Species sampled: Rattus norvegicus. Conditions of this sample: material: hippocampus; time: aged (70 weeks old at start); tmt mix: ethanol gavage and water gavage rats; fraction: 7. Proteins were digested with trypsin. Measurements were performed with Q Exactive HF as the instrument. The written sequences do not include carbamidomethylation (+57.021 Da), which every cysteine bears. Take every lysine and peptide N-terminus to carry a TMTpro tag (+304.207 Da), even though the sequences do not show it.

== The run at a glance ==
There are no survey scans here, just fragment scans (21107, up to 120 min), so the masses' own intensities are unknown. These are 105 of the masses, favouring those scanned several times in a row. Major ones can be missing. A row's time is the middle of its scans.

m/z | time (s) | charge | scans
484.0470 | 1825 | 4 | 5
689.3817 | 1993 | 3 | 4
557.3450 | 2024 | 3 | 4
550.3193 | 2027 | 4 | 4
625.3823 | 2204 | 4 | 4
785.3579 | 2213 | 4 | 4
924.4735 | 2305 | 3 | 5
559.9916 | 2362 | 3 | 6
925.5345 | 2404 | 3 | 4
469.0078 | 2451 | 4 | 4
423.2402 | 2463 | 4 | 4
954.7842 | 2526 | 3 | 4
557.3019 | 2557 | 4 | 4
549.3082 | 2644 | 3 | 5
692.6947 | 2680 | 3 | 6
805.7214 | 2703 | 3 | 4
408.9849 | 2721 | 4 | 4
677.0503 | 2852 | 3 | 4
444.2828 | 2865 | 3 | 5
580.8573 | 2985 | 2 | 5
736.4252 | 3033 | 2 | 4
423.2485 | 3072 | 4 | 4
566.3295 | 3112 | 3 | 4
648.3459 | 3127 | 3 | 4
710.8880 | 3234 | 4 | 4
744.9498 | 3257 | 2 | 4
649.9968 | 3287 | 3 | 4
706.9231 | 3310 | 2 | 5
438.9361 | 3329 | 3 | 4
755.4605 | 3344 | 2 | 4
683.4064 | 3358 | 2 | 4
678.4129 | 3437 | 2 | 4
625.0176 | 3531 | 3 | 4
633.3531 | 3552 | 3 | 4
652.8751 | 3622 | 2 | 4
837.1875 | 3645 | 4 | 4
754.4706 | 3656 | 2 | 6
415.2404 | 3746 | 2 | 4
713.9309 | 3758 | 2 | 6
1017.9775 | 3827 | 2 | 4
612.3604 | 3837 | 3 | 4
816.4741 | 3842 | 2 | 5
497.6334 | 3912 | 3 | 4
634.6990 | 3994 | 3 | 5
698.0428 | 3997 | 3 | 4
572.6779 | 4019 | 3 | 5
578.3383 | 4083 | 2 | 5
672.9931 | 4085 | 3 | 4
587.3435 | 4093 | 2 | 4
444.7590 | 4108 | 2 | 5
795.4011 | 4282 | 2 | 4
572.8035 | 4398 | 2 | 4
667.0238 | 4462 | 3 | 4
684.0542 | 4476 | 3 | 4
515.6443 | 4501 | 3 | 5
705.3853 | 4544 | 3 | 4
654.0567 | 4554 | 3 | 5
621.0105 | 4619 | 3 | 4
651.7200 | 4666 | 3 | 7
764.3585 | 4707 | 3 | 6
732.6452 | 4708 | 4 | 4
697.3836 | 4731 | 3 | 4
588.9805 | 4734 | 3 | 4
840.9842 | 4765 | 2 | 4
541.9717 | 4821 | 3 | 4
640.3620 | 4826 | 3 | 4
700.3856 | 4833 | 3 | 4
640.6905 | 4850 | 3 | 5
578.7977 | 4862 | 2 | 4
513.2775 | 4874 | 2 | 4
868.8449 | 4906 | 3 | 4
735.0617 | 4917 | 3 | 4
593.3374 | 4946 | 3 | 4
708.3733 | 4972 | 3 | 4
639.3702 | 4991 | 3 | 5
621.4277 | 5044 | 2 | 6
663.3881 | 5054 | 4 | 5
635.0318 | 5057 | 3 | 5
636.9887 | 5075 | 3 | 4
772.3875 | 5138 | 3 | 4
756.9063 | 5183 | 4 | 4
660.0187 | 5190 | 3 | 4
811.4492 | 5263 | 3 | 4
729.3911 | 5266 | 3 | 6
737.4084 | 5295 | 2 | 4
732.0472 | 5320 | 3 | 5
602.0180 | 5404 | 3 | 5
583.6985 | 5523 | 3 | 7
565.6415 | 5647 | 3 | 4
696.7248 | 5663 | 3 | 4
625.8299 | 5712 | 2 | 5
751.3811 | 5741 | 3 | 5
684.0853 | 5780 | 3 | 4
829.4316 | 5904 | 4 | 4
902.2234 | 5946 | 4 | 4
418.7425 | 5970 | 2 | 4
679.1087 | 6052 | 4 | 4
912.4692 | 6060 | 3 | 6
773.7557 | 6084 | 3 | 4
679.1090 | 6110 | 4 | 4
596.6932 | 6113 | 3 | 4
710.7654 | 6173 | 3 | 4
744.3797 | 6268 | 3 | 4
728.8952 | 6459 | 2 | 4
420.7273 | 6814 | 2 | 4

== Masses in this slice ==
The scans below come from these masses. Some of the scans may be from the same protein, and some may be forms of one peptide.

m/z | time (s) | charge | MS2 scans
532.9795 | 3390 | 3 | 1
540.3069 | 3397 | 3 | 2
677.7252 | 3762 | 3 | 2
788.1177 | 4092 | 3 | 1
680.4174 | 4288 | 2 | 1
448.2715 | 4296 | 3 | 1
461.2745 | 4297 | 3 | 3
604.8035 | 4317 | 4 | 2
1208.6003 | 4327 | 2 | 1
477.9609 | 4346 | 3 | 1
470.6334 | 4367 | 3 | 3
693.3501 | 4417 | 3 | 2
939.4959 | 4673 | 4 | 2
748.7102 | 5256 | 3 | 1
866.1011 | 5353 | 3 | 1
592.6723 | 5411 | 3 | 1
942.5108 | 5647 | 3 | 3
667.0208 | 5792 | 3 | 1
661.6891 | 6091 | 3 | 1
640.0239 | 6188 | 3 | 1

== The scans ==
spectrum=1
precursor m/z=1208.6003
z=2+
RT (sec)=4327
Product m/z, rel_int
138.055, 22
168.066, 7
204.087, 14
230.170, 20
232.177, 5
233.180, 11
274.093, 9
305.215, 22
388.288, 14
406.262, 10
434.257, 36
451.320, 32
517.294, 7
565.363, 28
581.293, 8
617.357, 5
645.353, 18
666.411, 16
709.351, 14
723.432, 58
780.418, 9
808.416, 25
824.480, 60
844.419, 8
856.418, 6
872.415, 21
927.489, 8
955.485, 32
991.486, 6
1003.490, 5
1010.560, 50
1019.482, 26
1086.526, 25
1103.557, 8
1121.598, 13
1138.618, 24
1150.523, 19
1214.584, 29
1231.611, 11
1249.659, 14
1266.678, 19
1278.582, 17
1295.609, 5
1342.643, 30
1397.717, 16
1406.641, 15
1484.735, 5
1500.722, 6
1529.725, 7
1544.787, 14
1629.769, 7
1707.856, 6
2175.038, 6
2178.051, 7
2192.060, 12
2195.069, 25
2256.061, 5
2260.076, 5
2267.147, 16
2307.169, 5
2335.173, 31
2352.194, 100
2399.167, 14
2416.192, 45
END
Best candidate: EM[Oxidation]QYFMQQWTGTNK
Confidence: 0.99
Protein: Microtubule-associated protein 1B (Map1b, P15205)
Annotation: 305.215 cleaved tag, 406.262 a1+, 434.257 b1+, 451.320 y1+, 517.294 b2-CH4SO+, 565.363 y2+, 581.293 b2+, 645.353 b3-CH4SO+, 666.411 y3+, 709.351 b3+, 723.432 y4+, 808.416 b4-CH4SO+, 824.480 y5+, 844.419 a4+, 872.415 b4+, 955.485 b5-CH4SO+, 991.486 a5+, 1010.560 y6+, 1019.482 b5+, 1086.526 b6-CH4SO+, 1121.598 y7-NH3+, 1138.618 y7+, 1150.523 b6+, 1214.584 b7-CH4SO+, 1249.659 y8-NH3+, 1266.678 y8+, 1278.582 b7+, 1342.643 b8-CH4SO+, 1397.717 y9+, 1406.641 b8+, 1544.787 y10+, 1629.769 b10-CH4SO+, 1707.856 y11+, 2416.192 parent+

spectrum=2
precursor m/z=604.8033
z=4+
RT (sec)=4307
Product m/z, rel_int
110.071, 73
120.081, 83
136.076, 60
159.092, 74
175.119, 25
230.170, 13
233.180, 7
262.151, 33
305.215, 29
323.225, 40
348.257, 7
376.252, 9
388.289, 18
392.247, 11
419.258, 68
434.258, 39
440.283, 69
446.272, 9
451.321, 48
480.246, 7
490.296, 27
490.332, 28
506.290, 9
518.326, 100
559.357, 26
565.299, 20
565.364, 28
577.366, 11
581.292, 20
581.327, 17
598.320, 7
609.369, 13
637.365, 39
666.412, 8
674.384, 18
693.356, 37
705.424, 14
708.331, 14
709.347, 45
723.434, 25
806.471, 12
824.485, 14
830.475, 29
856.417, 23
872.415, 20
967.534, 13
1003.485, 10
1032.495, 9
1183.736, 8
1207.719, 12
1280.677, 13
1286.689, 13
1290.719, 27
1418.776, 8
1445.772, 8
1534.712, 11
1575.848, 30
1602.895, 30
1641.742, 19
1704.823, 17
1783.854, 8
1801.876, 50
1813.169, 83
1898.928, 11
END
Same neutral mass as scan 1, in a different charge state and at about the same time. A modification may sit on another residue here, which would move the fragments between the two sites. Shared peaks include that scan's b1+, y1+, y2+, y3+, y4+ and y5+.
Best candidate: EMQYFM[Oxidation]QQWTGTNK
Confidence: 0.95
Protein: Microtubule-associated protein 1B (Map1b, P15205)
Annotation: 120.081 immonium F, 136.076 immonium Y, 159.092 immonium W, 305.215 cleaved tag, 434.258 b1+, 451.321 y1+, 565.299 b2+, 565.364 y2+, 666.412 y3+, 693.356 b3+, 705.424 y4-H2O+, 723.434 y4+, 806.471 y5-H2O+, 824.485 y5+, 856.417 b4+, 1003.485 b5+

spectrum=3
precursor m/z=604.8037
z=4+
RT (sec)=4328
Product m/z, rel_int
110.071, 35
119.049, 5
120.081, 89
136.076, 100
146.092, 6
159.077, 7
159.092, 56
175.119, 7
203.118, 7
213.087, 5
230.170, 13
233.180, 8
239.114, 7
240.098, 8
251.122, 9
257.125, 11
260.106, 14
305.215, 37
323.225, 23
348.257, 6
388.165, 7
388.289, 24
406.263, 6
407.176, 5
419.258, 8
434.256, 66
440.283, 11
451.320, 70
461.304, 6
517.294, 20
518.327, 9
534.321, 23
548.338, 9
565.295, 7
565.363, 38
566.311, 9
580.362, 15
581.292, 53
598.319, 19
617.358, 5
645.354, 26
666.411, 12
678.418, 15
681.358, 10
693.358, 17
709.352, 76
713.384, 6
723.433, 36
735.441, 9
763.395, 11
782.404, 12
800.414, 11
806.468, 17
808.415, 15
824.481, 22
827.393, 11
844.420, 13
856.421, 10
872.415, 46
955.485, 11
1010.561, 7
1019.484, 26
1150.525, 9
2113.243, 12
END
Same neutral mass as scan 1, in a different charge state and at about the same time. Shared peaks include scan 1's b5+, b6+, y1+, y2+, y3+, y4+, y5+ and y6+.
Best candidate: EM[Oxidation]QYFMQQWTGTNK
Confidence: 0.99
Protein: Microtubule-associated protein 1B (Map1b, P15205)
Annotation: 120.081 immonium F, 136.076 immonium Y, 159.077 int. TG, 159.092 immonium W, 257.125 int. QQ, 260.106 int. MQ, 305.215 cleaved tag, 388.165 int. MQQ, 406.263 a1+, 407.176 int. FMQ, 434.256 b1+, 451.320 y1+, 517.294 b2-CH4SO+, 548.338 y2-NH3+, 565.363 y2+, 581.292 b2+, 645.354 b3-CH4SO+, 666.411 y3+, 681.358 a3+, 709.352 b3+, 723.433 y4+, 806.468 y5-H2O+, 808.415 b4-CH4SO+, 824.481 y5+, 844.420 a4+, 872.415 b4+, 955.485 b5-CH4SO+, 1010.561 y6+, 1019.484 b5+, 1150.525 b6+

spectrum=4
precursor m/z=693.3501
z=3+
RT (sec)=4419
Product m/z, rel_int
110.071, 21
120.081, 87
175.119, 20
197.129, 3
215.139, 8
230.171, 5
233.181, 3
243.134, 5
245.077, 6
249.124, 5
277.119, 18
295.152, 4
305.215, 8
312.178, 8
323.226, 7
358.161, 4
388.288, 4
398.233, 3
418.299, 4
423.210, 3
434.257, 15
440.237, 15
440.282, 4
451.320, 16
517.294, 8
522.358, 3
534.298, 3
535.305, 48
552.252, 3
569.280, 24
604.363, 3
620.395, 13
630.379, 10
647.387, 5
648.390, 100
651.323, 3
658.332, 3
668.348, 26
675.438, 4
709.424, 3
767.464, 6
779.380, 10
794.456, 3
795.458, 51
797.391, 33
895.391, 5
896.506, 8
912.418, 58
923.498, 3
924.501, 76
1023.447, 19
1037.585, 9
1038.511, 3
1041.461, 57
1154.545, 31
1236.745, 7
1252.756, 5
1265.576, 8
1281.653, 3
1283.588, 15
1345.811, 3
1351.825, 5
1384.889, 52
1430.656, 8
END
Best candidate: ETIFELEDEVEQHR
Confidence: 0.99
Protein: Cytospin-A (Specc1l, Q2KN99)
Annotation: 110.071 immonium H, 120.081 immonium F, 175.119 y1+, 197.129 int. TI-H2O, 215.139 int. TI, 243.134 int. EL, 245.077 int. ED, 249.124 int. FE-CO, 277.119 int. FE, 295.152 y2-NH3+, 305.215 cleaved tag, 312.178 y2+, 358.161 int. LED, 423.210 y3-NH3+, 434.257 b1+, 440.237 y3+, 517.294 b2-H2O+, 535.305 b2+, 552.252 y4-NH3+, 569.280 y4+, 620.395 a3+, 630.379 b3-H2O+, 648.390 b3+, 651.323 y5-NH3+, 668.348 y5+, 767.464 a4+, 779.380 y6-H2O+, 795.458 b4+, 797.391 y6+, 895.391 y7-NH3+, 896.506 a5+, 912.418 y7+, 924.501 b5+, 1023.447 y8-H2O+, 1037.585 b6+, 1041.461 y8+, 1154.545 y9+, 1265.576 y10-H2O+, 1281.653 b8+, 1283.588 y10+, 1430.656 y11+

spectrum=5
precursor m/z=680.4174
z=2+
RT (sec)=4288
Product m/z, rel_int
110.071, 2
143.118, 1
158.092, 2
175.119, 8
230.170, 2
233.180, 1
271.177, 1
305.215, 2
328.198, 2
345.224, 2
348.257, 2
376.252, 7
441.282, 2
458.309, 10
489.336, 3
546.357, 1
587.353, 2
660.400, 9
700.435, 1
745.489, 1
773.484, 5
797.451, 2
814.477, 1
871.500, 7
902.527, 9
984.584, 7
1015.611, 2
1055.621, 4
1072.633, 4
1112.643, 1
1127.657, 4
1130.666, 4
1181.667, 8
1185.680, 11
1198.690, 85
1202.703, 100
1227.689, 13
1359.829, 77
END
Best candidate: AIGNIELGIR
Confidence: 0.99
Protein: Microtubule-associated protein 1B (Map1b, P15205)
Annotation: 158.092 y1-NH3+, 175.119 y1+, 271.177 y2-NH3+, 305.215 cleaved tag, 328.198 y3-NH3+, 345.224 y3+, 348.257 a1+, 376.252 b1+, 441.282 y4-NH3+, 458.309 y4+, 489.336 b2+, 546.357 b3+, 587.353 y5+, 660.400 b4+, 700.435 y6+, 745.489 a5+, 773.484 b5+, 797.451 y7-NH3+, 814.477 y7+, 871.500 y8+, 902.527 b6+, 984.584 y9+, 1015.611 b7+, 1072.633 b8+, 1359.829 parent+

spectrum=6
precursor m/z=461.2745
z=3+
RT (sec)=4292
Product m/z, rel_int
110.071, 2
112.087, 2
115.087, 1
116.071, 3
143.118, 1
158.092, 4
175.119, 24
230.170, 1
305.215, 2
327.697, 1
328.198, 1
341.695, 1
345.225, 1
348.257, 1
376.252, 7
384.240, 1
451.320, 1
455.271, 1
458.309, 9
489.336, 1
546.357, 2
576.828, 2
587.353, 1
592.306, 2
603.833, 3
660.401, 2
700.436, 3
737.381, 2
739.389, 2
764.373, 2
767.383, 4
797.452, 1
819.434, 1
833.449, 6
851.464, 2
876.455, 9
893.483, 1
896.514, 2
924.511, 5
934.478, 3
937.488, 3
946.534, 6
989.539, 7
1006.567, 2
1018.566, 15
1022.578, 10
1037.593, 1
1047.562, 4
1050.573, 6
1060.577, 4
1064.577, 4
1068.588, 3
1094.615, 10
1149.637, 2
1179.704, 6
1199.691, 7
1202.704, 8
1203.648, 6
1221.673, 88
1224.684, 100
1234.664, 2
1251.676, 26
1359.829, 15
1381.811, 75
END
Against scan 5, the neutral mass is about 21.98 Da heavier. The peaks in common include that scan's b1+, b2+, b3+, b4+, y1+, y3+ and y4+. Shifted by that mass: that scan's b6+ to 924.511, b7+ to 1037.593, b8+ to 1094.615, y8+ to 893.483, y9+ to 1006.567.
Best candidate: AIGNIELGIR with a sodium ion in place of a proton (+21.982 Da) (unlocalised)
Confidence: 0.90
Protein: Microtubule-associated protein 1B (Map1b, P15205)
Annotation: 112.087 immonium R-NH3, 158.092 y1-NH3+, 175.119 y1+, 305.215 cleaved tag, 328.198 y3-NH3+, 345.225 y3+, 348.257 a1+, 376.252 b1+, 455.271 parent-H2O+++, 458.309 y4+, 489.336 b2+, 546.357 b3+, 592.306 y5-NH3+, 660.401 b4+, 819.434 y7-NH3+, 876.455 y8-NH3+, 893.483 y8+, 896.514 a6+, 924.511 b6+, 989.539 y9-NH3+, 1006.567 y9+, 1037.593 b7+, 1094.615 b8+, 1381.811 parent+

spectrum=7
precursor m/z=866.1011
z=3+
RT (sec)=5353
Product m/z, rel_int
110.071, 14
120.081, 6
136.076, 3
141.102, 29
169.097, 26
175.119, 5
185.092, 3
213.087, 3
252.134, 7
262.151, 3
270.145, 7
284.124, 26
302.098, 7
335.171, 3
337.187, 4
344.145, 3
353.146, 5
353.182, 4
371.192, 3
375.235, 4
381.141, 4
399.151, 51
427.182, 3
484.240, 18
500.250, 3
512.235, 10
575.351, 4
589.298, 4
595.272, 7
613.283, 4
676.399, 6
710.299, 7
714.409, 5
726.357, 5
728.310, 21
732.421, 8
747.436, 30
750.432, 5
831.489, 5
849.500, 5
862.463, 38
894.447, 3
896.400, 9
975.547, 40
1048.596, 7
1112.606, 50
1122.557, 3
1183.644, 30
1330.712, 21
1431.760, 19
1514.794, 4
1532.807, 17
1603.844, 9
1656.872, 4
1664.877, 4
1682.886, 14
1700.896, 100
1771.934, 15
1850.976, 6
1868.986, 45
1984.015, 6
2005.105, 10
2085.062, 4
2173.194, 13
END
Best candidate: no confident match

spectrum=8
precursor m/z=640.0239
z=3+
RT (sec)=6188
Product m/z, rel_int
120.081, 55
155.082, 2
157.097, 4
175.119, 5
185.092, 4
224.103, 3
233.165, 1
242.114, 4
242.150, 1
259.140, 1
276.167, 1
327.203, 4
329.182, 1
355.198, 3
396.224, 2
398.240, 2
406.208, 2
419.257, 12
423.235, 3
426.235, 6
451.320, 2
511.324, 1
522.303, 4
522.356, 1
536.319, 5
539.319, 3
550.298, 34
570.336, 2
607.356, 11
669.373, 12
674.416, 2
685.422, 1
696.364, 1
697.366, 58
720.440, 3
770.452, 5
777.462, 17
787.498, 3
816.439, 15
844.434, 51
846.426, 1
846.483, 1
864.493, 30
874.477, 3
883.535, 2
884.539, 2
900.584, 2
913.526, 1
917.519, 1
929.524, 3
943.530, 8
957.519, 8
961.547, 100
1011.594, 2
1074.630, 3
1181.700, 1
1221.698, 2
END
Best candidate: NMFFIPSGLAIFTR
Confidence: 0.99
Protein: Constitutive coactivator of peroxisome proliferator-activated receptor gamma (Fam120b, A0A0G2K8J8)
Annotation: 120.081 immonium F, 157.097 int. PS-CO, 175.119 y1+, 185.092 int. PS, 224.103 int. PSG-H2O, 242.114 int. PSG, 242.150 int. GLA, 259.140 y2-NH3+, 276.167 y2+, 329.182 int. SGLA, 355.198 int. IPSG, 406.208 y3-NH3+, 419.257 b1+, 423.235 y3+, 426.235 int. PSGLA, 522.303 a2+, 536.319 y4+, 539.319 int. PSGLAI, 550.298 b2+, 607.356 y5+, 669.373 a3+, 697.366 b3+, 720.440 y6+, 777.462 y7+, 816.439 a4+, 844.434 b4+, 846.483 y8-H2O+, 864.493 y8+, 929.524 a5+, 943.530 y9-H2O+, 957.519 b5+, 961.547 y9+, 1074.630 y10+, 1221.698 y11+

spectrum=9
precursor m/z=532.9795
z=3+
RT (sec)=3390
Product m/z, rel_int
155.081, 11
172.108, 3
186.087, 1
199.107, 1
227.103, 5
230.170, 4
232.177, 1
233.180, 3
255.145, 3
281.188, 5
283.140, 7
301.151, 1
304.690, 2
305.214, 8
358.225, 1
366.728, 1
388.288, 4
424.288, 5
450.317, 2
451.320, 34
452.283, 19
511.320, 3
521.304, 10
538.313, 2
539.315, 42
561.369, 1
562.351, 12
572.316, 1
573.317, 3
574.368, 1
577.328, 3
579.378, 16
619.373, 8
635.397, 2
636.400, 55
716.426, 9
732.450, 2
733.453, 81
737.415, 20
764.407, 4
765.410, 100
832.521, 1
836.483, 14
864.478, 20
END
Best candidate: FSPEVPGQK
Confidence: 0.99
Protein: Microtubule-associated protein 1B (Map1b, P15205)
Annotation: 155.081 int. PG, 186.087 int. GQ, 199.107 int. PE-CO, 227.103 int. PE, 283.140 int. PGQ, 305.214 cleaved tag, 424.288 a1+, 451.320 y1+, 452.283 b1+, 511.320 a2+, 521.304 b2-H2O+, 539.315 b2+, 561.369 y2-H2O+, 562.351 y2-NH3+, 579.378 y2+, 619.373 y3-NH3+, 636.400 y3+, 716.426 y4-NH3+, 733.453 y4+, 737.415 a4+, 765.410 b4+, 832.521 y5+, 836.483 a5+, 864.478 b5+

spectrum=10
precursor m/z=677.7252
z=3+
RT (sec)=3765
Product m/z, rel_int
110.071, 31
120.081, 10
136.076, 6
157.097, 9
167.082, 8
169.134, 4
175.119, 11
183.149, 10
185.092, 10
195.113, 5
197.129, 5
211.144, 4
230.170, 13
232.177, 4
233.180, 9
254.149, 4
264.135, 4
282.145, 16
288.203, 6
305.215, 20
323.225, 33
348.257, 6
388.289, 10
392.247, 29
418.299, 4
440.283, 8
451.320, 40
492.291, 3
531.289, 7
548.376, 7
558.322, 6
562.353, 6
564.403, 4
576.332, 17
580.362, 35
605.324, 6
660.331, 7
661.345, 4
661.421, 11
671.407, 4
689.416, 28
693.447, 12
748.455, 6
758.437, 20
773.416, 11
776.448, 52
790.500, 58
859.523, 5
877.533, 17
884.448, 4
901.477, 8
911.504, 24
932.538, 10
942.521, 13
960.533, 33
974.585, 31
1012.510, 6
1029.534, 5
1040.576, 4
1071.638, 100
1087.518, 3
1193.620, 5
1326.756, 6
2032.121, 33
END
Best candidate: SPSLSPSPPSPIEK
Confidence: 0.99
Protein: Microtubule-associated protein 1B (Map1b, P15205)
Annotation: 157.097 int. PS-CO, 167.082 int. PS-H2O, 183.149 int. PI-CO, 185.092 int. PS, 195.113 int. PP, 211.144 int. PI, 264.135 int. PSP-H2O, 282.145 int. PSP, 305.215 cleaved tag, 392.247 b1+, 451.320 y1+, 558.322 b3-H2O+, 562.353 y2-H2O+, 576.332 b3+, 580.362 y2+, 661.421 a4+, 671.407 b4-H2O+, 689.416 b4+, 693.447 y3+, 748.455 a5+, 758.437 b5-H2O+, 776.448 b5+, 790.500 y4+, 859.523 y5-H2O+, 877.533 y5+, 932.538 a7+, 942.521 b7-H2O+, 960.533 b7+, 974.585 y6+, 1071.638 y7+

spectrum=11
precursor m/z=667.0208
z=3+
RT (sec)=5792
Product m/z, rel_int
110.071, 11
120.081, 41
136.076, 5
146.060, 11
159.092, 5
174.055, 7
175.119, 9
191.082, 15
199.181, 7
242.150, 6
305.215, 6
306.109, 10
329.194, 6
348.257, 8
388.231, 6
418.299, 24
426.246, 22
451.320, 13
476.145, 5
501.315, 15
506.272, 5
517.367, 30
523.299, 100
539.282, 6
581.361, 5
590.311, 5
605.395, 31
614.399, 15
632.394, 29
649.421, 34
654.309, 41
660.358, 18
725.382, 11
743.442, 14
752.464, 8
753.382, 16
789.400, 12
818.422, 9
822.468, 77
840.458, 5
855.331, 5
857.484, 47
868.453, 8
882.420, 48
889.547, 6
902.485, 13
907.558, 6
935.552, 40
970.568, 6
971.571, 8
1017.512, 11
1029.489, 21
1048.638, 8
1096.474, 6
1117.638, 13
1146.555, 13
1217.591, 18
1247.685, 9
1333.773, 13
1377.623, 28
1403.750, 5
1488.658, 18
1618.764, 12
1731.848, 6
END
Best candidate: SM[Oxidation]DVEFINEILNVR
Confidence: 0.99
Protein: Uncharacterized protein C6orf136 homolog (Q6MG12)
Annotation: 120.081 immonium F, 175.119 y1+, 305.215 cleaved tag, 388.231 y3+, 501.315 y4+, 539.282 b2+, 590.311 b3-CH4SO+, 614.399 y5+, 654.309 b3+, 725.382 a4+, 743.442 y6+, 753.382 b4+, 818.422 b5-CH4SO+, 840.458 y7-NH3+, 857.484 y7+, 882.420 b5+, 970.568 y8+, 1029.489 b6+, 1117.638 y9+

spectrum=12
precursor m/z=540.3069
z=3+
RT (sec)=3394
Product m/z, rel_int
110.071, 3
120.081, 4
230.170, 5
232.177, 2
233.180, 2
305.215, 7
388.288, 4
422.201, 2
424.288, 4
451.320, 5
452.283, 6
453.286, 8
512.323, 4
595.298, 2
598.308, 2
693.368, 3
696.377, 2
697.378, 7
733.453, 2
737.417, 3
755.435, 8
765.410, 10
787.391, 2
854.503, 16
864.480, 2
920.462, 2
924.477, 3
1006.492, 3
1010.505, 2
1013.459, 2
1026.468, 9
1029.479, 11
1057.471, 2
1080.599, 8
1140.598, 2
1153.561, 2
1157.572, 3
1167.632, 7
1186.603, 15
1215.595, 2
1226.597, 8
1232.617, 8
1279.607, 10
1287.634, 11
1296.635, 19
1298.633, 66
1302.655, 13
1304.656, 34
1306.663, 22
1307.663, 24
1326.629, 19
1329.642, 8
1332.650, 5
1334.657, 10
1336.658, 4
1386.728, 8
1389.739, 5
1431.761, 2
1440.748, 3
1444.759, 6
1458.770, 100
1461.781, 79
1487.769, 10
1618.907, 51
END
Best candidate: no confident match

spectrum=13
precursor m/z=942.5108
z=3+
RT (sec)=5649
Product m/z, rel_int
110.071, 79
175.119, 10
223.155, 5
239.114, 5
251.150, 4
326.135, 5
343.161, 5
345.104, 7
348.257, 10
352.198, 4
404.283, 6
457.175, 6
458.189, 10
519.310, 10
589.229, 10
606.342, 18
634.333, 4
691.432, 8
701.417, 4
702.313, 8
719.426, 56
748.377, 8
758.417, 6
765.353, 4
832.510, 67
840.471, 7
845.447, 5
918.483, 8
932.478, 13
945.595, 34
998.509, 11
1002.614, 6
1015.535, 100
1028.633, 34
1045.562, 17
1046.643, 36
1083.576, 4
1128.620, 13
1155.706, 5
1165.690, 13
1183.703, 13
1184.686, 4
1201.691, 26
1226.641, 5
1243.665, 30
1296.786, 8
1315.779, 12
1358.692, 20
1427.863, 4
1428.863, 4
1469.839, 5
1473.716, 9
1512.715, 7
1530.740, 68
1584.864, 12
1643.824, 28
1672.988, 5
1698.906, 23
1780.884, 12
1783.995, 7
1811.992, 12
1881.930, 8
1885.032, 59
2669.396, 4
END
Best candidate: VDSILLTHIGDDNLPGINSMLQR
Confidence: 0.99
Protein: Microtubule-associated protein 1B (Map1b, P15205)
Annotation: 110.071 immonium H, 175.119 y1+, 223.155 int. HI-CO, 239.114 int. TH, 251.150 int. HI, 343.161 int. DNL, 345.104 int. DDN, 352.198 int. LTH, 404.283 b1+, 458.189 int. DDNL, 519.310 b2+, 606.342 b3+, 634.333 y5+, 691.432 a4+, 701.417 b4-H2O+, 719.426 b4+, 748.377 y6+, 832.510 b5+, 918.483 y8+, 945.595 b6+, 998.509 y9-NH3+, 1015.535 y9+, 1028.633 b7-H2O+, 1046.643 b7+, 1128.620 y10+, 1155.706 a8+, 1165.690 b8-H2O+, 1183.703 b8+, 1296.786 b9+, 1512.715 y14-NH3+

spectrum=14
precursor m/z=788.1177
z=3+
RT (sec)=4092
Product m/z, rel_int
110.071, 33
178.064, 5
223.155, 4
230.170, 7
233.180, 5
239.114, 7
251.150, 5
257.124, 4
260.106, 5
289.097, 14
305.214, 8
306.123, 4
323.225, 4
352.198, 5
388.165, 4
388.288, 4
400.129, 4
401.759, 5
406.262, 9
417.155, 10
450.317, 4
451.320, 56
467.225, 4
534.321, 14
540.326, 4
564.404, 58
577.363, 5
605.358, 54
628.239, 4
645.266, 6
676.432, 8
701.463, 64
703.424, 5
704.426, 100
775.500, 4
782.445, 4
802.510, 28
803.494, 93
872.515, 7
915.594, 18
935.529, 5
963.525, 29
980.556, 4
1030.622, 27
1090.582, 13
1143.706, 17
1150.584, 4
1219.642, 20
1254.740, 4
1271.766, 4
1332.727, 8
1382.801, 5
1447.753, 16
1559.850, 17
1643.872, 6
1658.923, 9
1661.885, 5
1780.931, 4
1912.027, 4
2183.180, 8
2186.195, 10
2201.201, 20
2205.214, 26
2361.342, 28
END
Best candidate: TQAVVCQQLDLTHLK
Confidence: 0.99
Protein: ATP-binding cassette sub-family E member 1 (Abce1, A6IYH8)
Annotation: 110.071 immonium H, 223.155 int. HL-CO, 239.114 int. TH, 251.150 int. HL, 257.124 int. QQ, 260.106 int. VC, 289.097 int. CQ, 305.214 cleaved tag, 352.198 int. LTH, 388.165 int. VCQ, 401.759 y4++, 406.262 b1+, 417.155 int. CQQ, 451.320 y1+, 467.225 int. DLTH, 534.321 b2+, 564.404 y2+, 577.363 a3+, 605.358 b3+, 676.432 a4+, 701.463 y3+, 704.426 b4+, 775.500 a5+, 782.445 parent-NH3+++, 802.510 y4+, 803.494 b5+, 915.594 y5+, 935.529 a6+, 963.525 b6+, 1030.622 y6+, 1143.706 y7+, 1219.642 b8+, 1254.740 y8-NH3+, 1271.766 y8+, 1332.727 b9+, 1382.801 y9-NH3+, 1447.753 b10+, 1559.850 y10+, 1643.872 b12-H2O+, 1658.923 y11+, 1661.885 b12+, 1780.931 b13-H2O+, 1912.027 b14+

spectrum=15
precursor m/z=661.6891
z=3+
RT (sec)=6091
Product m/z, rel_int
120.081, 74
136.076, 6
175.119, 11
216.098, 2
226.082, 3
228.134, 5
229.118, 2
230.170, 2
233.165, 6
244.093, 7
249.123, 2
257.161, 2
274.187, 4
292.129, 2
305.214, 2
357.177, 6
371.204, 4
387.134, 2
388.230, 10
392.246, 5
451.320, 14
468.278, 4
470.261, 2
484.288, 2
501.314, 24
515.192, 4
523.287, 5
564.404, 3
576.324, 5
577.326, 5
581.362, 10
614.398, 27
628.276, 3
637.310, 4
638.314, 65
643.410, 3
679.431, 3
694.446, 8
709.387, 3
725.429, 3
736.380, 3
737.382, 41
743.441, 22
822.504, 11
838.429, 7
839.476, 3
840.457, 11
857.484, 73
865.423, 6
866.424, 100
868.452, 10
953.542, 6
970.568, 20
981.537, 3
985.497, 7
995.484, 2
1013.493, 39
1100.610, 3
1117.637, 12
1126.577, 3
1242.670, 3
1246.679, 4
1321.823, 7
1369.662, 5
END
Against scan 11, the neutral mass is about 16.00 Da lighter. The peaks in common include that scan's y1+, y3+, y4+, y5+, y6+, y7+, y8+ and y9+. Moved by the same mass: that scan's b2+ to 523.287, b3+ to 638.314, b4+ to 737.382, b5+ to 866.424, b6+ to 1013.493.
Best candidate: SMDVEFINEILNVR
Confidence: 0.99
Protein: Uncharacterized protein C6orf136 homolog (Q6MG12)
Annotation: 120.081 immonium F, 175.119 y1+, 216.098 int. NE-CO, 226.082 int. NE-H2O, 228.134 int. IN, 229.118 int. VE, 244.093 int. NE, 257.161 y2-NH3+, 274.187 y2+, 305.214 cleaved tag, 357.177 int. INE, 371.204 y3-NH3+, 388.230 y3+, 392.246 b1+, 470.261 int. INEI, 484.288 y4-NH3+, 501.314 y4+, 523.287 b2+, 614.398 y5+, 638.314 b3+, 709.387 a4+, 725.429 y6-H2O+, 737.382 b4+, 743.441 y6+, 838.429 a5+, 839.476 y7-H2O+, 840.457 y7-NH3+, 857.484 y7+, 866.424 b5+, 953.542 y8-NH3+, 970.568 y8+, 985.497 a6+, 995.484 b6-H2O+, 1013.493 b6+, 1100.610 y9-NH3+, 1117.637 y9+, 1126.577 b7+, 1246.679 y10+, 1369.662 b9+

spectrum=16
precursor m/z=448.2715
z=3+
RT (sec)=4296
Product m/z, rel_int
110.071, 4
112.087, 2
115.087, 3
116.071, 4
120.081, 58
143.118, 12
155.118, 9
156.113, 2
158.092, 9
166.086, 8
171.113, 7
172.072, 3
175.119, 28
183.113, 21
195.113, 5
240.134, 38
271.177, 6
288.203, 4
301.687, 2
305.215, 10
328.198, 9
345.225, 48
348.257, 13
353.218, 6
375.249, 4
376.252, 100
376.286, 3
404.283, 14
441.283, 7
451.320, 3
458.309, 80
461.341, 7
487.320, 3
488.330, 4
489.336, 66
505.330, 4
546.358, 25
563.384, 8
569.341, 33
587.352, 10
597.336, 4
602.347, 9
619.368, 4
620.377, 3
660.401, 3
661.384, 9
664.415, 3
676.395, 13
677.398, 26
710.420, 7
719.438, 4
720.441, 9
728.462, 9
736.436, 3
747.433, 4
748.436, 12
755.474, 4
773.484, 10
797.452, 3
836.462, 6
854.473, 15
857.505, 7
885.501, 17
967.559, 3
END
Compared with scan 5, the neutral mass is about 17.03 Da lighter. The peaks in common include scan 5's b1+, b2+, b3+, y1+, y3+, y4+ and y5+. Moved by the same mass: that scan's b6+ to 885.501, y7+ to 797.452, y8+ to 854.473, y9+ to 967.559.
Best candidate: AIGN[Ammonia-loss]IELGIR
Confidence: 0.55
Protein: Microtubule-associated protein 1B (Map1b, P15205), if the peptide is right
Annotation: 112.087 immonium R-NH3, 143.118 int. IG-CO, 158.092 y1-NH3+, 171.113 int. IG, 175.119 y1+, 271.177 y2-NH3+, 288.203 y2+, 305.215 cleaved tag, 328.198 y3-NH3+, 345.225 y3+, 348.257 a1+, 376.252 b1+, 441.283 y4-NH3+, 458.309 y4+, 461.341 a2+, 489.336 b2+, 546.358 b3+, 569.341 y5-H2O+, 587.352 y5+, 797.452 y7+, 836.462 y8-H2O+, 854.473 y8+, 857.505 a6+, 885.501 b6+, 967.559 y9+

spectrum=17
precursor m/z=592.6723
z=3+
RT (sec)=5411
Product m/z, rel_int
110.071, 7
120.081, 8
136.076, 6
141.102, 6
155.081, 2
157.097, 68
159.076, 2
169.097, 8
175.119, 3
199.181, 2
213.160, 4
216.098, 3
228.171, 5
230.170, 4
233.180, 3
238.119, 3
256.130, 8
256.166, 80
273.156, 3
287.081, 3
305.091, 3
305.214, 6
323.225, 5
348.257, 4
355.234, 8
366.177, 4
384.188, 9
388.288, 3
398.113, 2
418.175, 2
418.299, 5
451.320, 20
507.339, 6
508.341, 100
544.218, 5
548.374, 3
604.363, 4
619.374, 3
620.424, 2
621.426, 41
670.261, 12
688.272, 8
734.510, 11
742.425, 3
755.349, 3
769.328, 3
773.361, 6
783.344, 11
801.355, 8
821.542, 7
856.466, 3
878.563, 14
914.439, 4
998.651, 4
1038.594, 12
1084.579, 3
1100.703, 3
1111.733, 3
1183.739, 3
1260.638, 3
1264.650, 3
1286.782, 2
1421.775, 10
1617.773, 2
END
Best candidate: EWM[Oxidation]FQLLGK
Confidence: 0.80
Protein: Fas apoptotic inhibitory molecule 1 (Faiml, A6I2C8), if the peptide is right
Annotation: 120.081 immonium F, 305.214 cleaved tag, 355.234 int. QLL, 451.320 y1+, 508.341 y2+, 621.426 y3+, 734.510 y4+, 914.439 b4+

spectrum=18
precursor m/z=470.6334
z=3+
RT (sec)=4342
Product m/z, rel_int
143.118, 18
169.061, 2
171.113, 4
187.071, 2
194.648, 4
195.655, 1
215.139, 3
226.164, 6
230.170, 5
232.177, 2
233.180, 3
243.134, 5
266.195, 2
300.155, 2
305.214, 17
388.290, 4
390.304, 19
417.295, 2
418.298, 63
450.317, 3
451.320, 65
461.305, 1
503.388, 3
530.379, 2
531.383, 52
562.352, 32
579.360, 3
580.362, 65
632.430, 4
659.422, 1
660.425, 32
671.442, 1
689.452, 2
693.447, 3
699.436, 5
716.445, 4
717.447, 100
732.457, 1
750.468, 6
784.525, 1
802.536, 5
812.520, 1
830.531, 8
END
Best candidate: ILEGLEK
Confidence: 0.95
Not ruled out: LLEGIEK [0.05]
Protein: Microtubule-associated protein 1B (Map1b, P15205) (or a close relative)
Annotation for the first candidate: 143.118 int. GL-CO, 169.061 int. EG-H2O, 171.113 int. GL, 187.071 int. EG, 215.139 int. LE-CO, 226.164 y1++, 243.134 int. LE, 300.155 int. LEG, 305.214 cleaved tag, 390.304 a1+, 418.298 b1+, 451.320 y1+, 503.388 a2+, 531.383 b2+, 562.352 y2-H2O+, 580.362 y2+, 632.430 a3+, 660.425 b3+, 689.452 a4+, 693.447 y3+, 699.436 b4-H2O+, 717.447 b4+, 732.457 y4-H2O+, 750.468 y4+, 802.536 a5+, 812.520 b5-H2O+, 830.531 b5+

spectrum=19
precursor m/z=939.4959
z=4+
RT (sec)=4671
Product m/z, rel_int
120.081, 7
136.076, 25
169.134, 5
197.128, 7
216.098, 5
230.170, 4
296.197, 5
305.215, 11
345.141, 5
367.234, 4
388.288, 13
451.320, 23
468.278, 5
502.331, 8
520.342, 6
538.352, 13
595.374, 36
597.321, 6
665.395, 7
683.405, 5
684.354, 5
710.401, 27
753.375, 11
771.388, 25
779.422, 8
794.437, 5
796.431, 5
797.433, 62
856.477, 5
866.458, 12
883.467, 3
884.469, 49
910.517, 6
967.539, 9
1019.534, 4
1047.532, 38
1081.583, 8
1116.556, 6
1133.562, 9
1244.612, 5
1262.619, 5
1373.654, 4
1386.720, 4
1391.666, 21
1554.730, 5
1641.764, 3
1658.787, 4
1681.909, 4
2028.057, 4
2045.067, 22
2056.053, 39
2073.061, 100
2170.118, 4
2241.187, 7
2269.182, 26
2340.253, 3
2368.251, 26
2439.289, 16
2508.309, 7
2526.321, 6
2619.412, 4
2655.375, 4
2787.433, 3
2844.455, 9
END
Best candidate: YESSLYSQEYSKPVVASFNGLSDGSK
Confidence: 0.99
Protein: Microtubule-associated protein 1B (Map1b, P15205)
Annotation: 120.081 immonium F, 136.076 immonium Y, 169.134 int. PV-CO, 197.128 int. PV, 216.098 int. SQ, 296.197 int. PVV, 305.215 cleaved tag, 345.141 int. SQE, 367.234 int. PVVA, 451.320 y1+, 468.278 b1+, 520.342 y2-H2O+, 538.352 y2+, 595.374 y3+, 597.321 b2+, 665.395 int. YSK-H2O, 683.405 int. YSK, 684.354 b3+, 710.401 y4+, 753.375 b4-H2O+, 771.388 b4+, 779.422 y5-H2O+, 797.433 y5+, 856.477 a5+, 866.458 b5-H2O+, 884.469 b5+, 910.517 y6+, 967.539 y7+, 1019.534 a6+, 1047.532 b6+, 1081.583 y8+, 1116.556 b7-H2O+, 1244.612 b8-H2O+, 1262.619 b8+, 1373.654 b9-H2O+, 1386.720 y11+, 1391.666 b9+, 1554.730 b10+, 1641.764 b11+, 1681.909 y14+, 2056.053 b12-H2O+

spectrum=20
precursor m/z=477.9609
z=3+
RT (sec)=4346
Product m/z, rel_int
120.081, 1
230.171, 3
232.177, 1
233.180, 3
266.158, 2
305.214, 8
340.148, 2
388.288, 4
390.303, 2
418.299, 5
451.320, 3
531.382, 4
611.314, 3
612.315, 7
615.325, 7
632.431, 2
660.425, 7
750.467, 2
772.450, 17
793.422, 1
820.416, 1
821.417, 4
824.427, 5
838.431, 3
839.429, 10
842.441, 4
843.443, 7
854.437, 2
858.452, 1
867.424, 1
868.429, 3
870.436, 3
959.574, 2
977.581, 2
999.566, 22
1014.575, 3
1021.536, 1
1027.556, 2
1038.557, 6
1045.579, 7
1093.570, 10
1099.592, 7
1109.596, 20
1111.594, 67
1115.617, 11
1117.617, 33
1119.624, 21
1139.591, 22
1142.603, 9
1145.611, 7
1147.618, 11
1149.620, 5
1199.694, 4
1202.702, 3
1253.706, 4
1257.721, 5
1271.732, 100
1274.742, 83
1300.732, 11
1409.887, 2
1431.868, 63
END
Best candidate: ILEGLEK plus a sodium ion in place of a proton (+21.982 Da), site not determined
Confidence: 0.25
Protein: Microtubule-associated protein 1B (Map1b, P15205) (or a close relative), if the peptide is right
Annotation: 305.214 cleaved tag, 390.303 a1+, 418.299 b1+, 451.320 y1+, 531.382 b2+, 632.431 a3+, 660.425 b3+, 772.450 y4+, 1014.575 y6+, 1431.868 parent+

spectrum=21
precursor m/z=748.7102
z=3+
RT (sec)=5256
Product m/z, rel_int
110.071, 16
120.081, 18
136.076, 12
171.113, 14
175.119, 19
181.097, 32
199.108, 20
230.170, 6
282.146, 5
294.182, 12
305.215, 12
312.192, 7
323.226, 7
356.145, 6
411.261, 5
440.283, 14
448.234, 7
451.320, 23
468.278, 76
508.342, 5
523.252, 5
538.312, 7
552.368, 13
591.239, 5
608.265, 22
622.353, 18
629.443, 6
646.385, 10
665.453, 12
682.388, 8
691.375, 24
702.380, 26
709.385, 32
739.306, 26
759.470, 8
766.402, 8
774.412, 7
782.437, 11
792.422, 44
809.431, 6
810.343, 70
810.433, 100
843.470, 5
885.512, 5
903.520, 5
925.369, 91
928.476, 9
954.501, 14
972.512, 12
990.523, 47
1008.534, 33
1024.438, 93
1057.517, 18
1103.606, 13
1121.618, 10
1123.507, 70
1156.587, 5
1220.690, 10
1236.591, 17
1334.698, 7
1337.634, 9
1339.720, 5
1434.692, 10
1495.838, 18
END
Best candidate: YPGSTPTIVVDAMCCLR
Confidence: 0.99
Protein: Constitutive coactivator of peroxisome proliferator-activated receptor gamma (Fam120b, A0A0G2K8J8)
Annotation: 136.076 immonium Y, 171.113 int. TP-CO, 175.119 y1+, 181.097 int. TP-H2O, 199.108 int. TP, 294.182 int. PTI-H2O, 305.215 cleaved tag, 312.192 int. PTI, 411.261 int. PTIV, 440.283 a1+, 448.234 y3+, 468.278 b1+, 591.239 y4-NH3+, 608.265 y4+, 622.353 b3+, 691.375 b4-H2O+, 709.385 b4+, 739.306 y5+, 782.437 a5+, 792.422 b5-H2O+, 810.343 y6+, 810.433 b5+, 925.369 y7+, 990.523 b7-H2O+, 1008.534 b7+, 1024.438 y8+, 1103.606 b8-H2O+, 1121.618 b8+, 1123.507 y9+, 1220.690 b9+, 1236.591 y10+, 1337.634 y11+, 1434.692 y12+

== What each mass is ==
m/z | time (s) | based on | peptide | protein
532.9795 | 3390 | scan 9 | FSPEVPGQK | Map1b
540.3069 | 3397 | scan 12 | unassigned | -
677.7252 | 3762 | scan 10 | SPSLSPSPPSPIEK | Map1b
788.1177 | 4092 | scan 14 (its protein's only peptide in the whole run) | TQAVVCQQLDLTHLK | Abce1 (rests on one peptide)
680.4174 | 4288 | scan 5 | AIGNIELGIR | Map1b
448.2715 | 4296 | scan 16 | AIGN[Ammonia-loss]IELGIR (uncertain) | Map1b, if the peptide is right
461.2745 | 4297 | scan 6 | AIGNIELGIR and a sodium ion in place of a proton (+21.982 Da), position not fixed by the fragments | Map1b
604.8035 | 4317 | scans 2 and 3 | EM[Oxidation]QYFMQQWTGTNK | Map1b
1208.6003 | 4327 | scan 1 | EM[Oxidation]QYFMQQWTGTNK | Map1b
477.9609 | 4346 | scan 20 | ILEGLEK and a sodium ion in place of a proton (+21.982 Da), position not fixed by the fragments (only a guess) | Map1b (or a close relative), if the peptide is right
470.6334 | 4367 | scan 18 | ILEGLEK | Map1b (or a close relative)
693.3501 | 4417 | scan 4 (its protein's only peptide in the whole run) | ETIFELEDEVEQHR | Specc1l (rests on one peptide)
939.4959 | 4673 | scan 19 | YESSLYSQEYSKPVVASFNGLSDGSK | Map1b
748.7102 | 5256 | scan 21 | YPGSTPTIVVDAMCCLR | Fam120b
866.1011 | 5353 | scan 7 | unassigned | -
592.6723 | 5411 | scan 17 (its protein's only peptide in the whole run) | EWM[Oxidation]FQLLGK (uncertain) | Faiml, if the peptide is right (rests on one peptide)
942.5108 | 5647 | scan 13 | VDSILLTHIGDDNLPGINSMLQR | Map1b
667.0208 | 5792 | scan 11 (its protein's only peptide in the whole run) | SM[Oxidation]DVEFINEILNVR | Uncharacterized protein C6orf136 homolog (Q6MG12) (rests on one peptide)
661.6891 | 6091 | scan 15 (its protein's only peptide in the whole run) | SMDVEFINEILNVR | Uncharacterized protein C6orf136 homolog (Q6MG12) (rests on one peptide)
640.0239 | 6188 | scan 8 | NMFFIPSGLAIFTR | Fam120b

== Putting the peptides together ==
- Scans 1, 2, 3, 5, 6, 9, 10, 13, 18 and 19: 7 peptides of Microtubule-associated protein 1B (Map1b, P15205). These scans cover residues 55-64, 90-98, 304-326, 433-446, 498-504, 1159-1184 and 1248-1261 of its 2461 residues. 1 of the peptides could also come from a close relative. Scans 16 and 20 may belong here too.
- Scans 8 and 21: 2 peptides of Constitutive coactivator of peroxisome proliferator-activated receptor gamma (Fam120b, A0A0G2K8J8). These scans cover residues 34-50 and 129-142 of its 789 residues.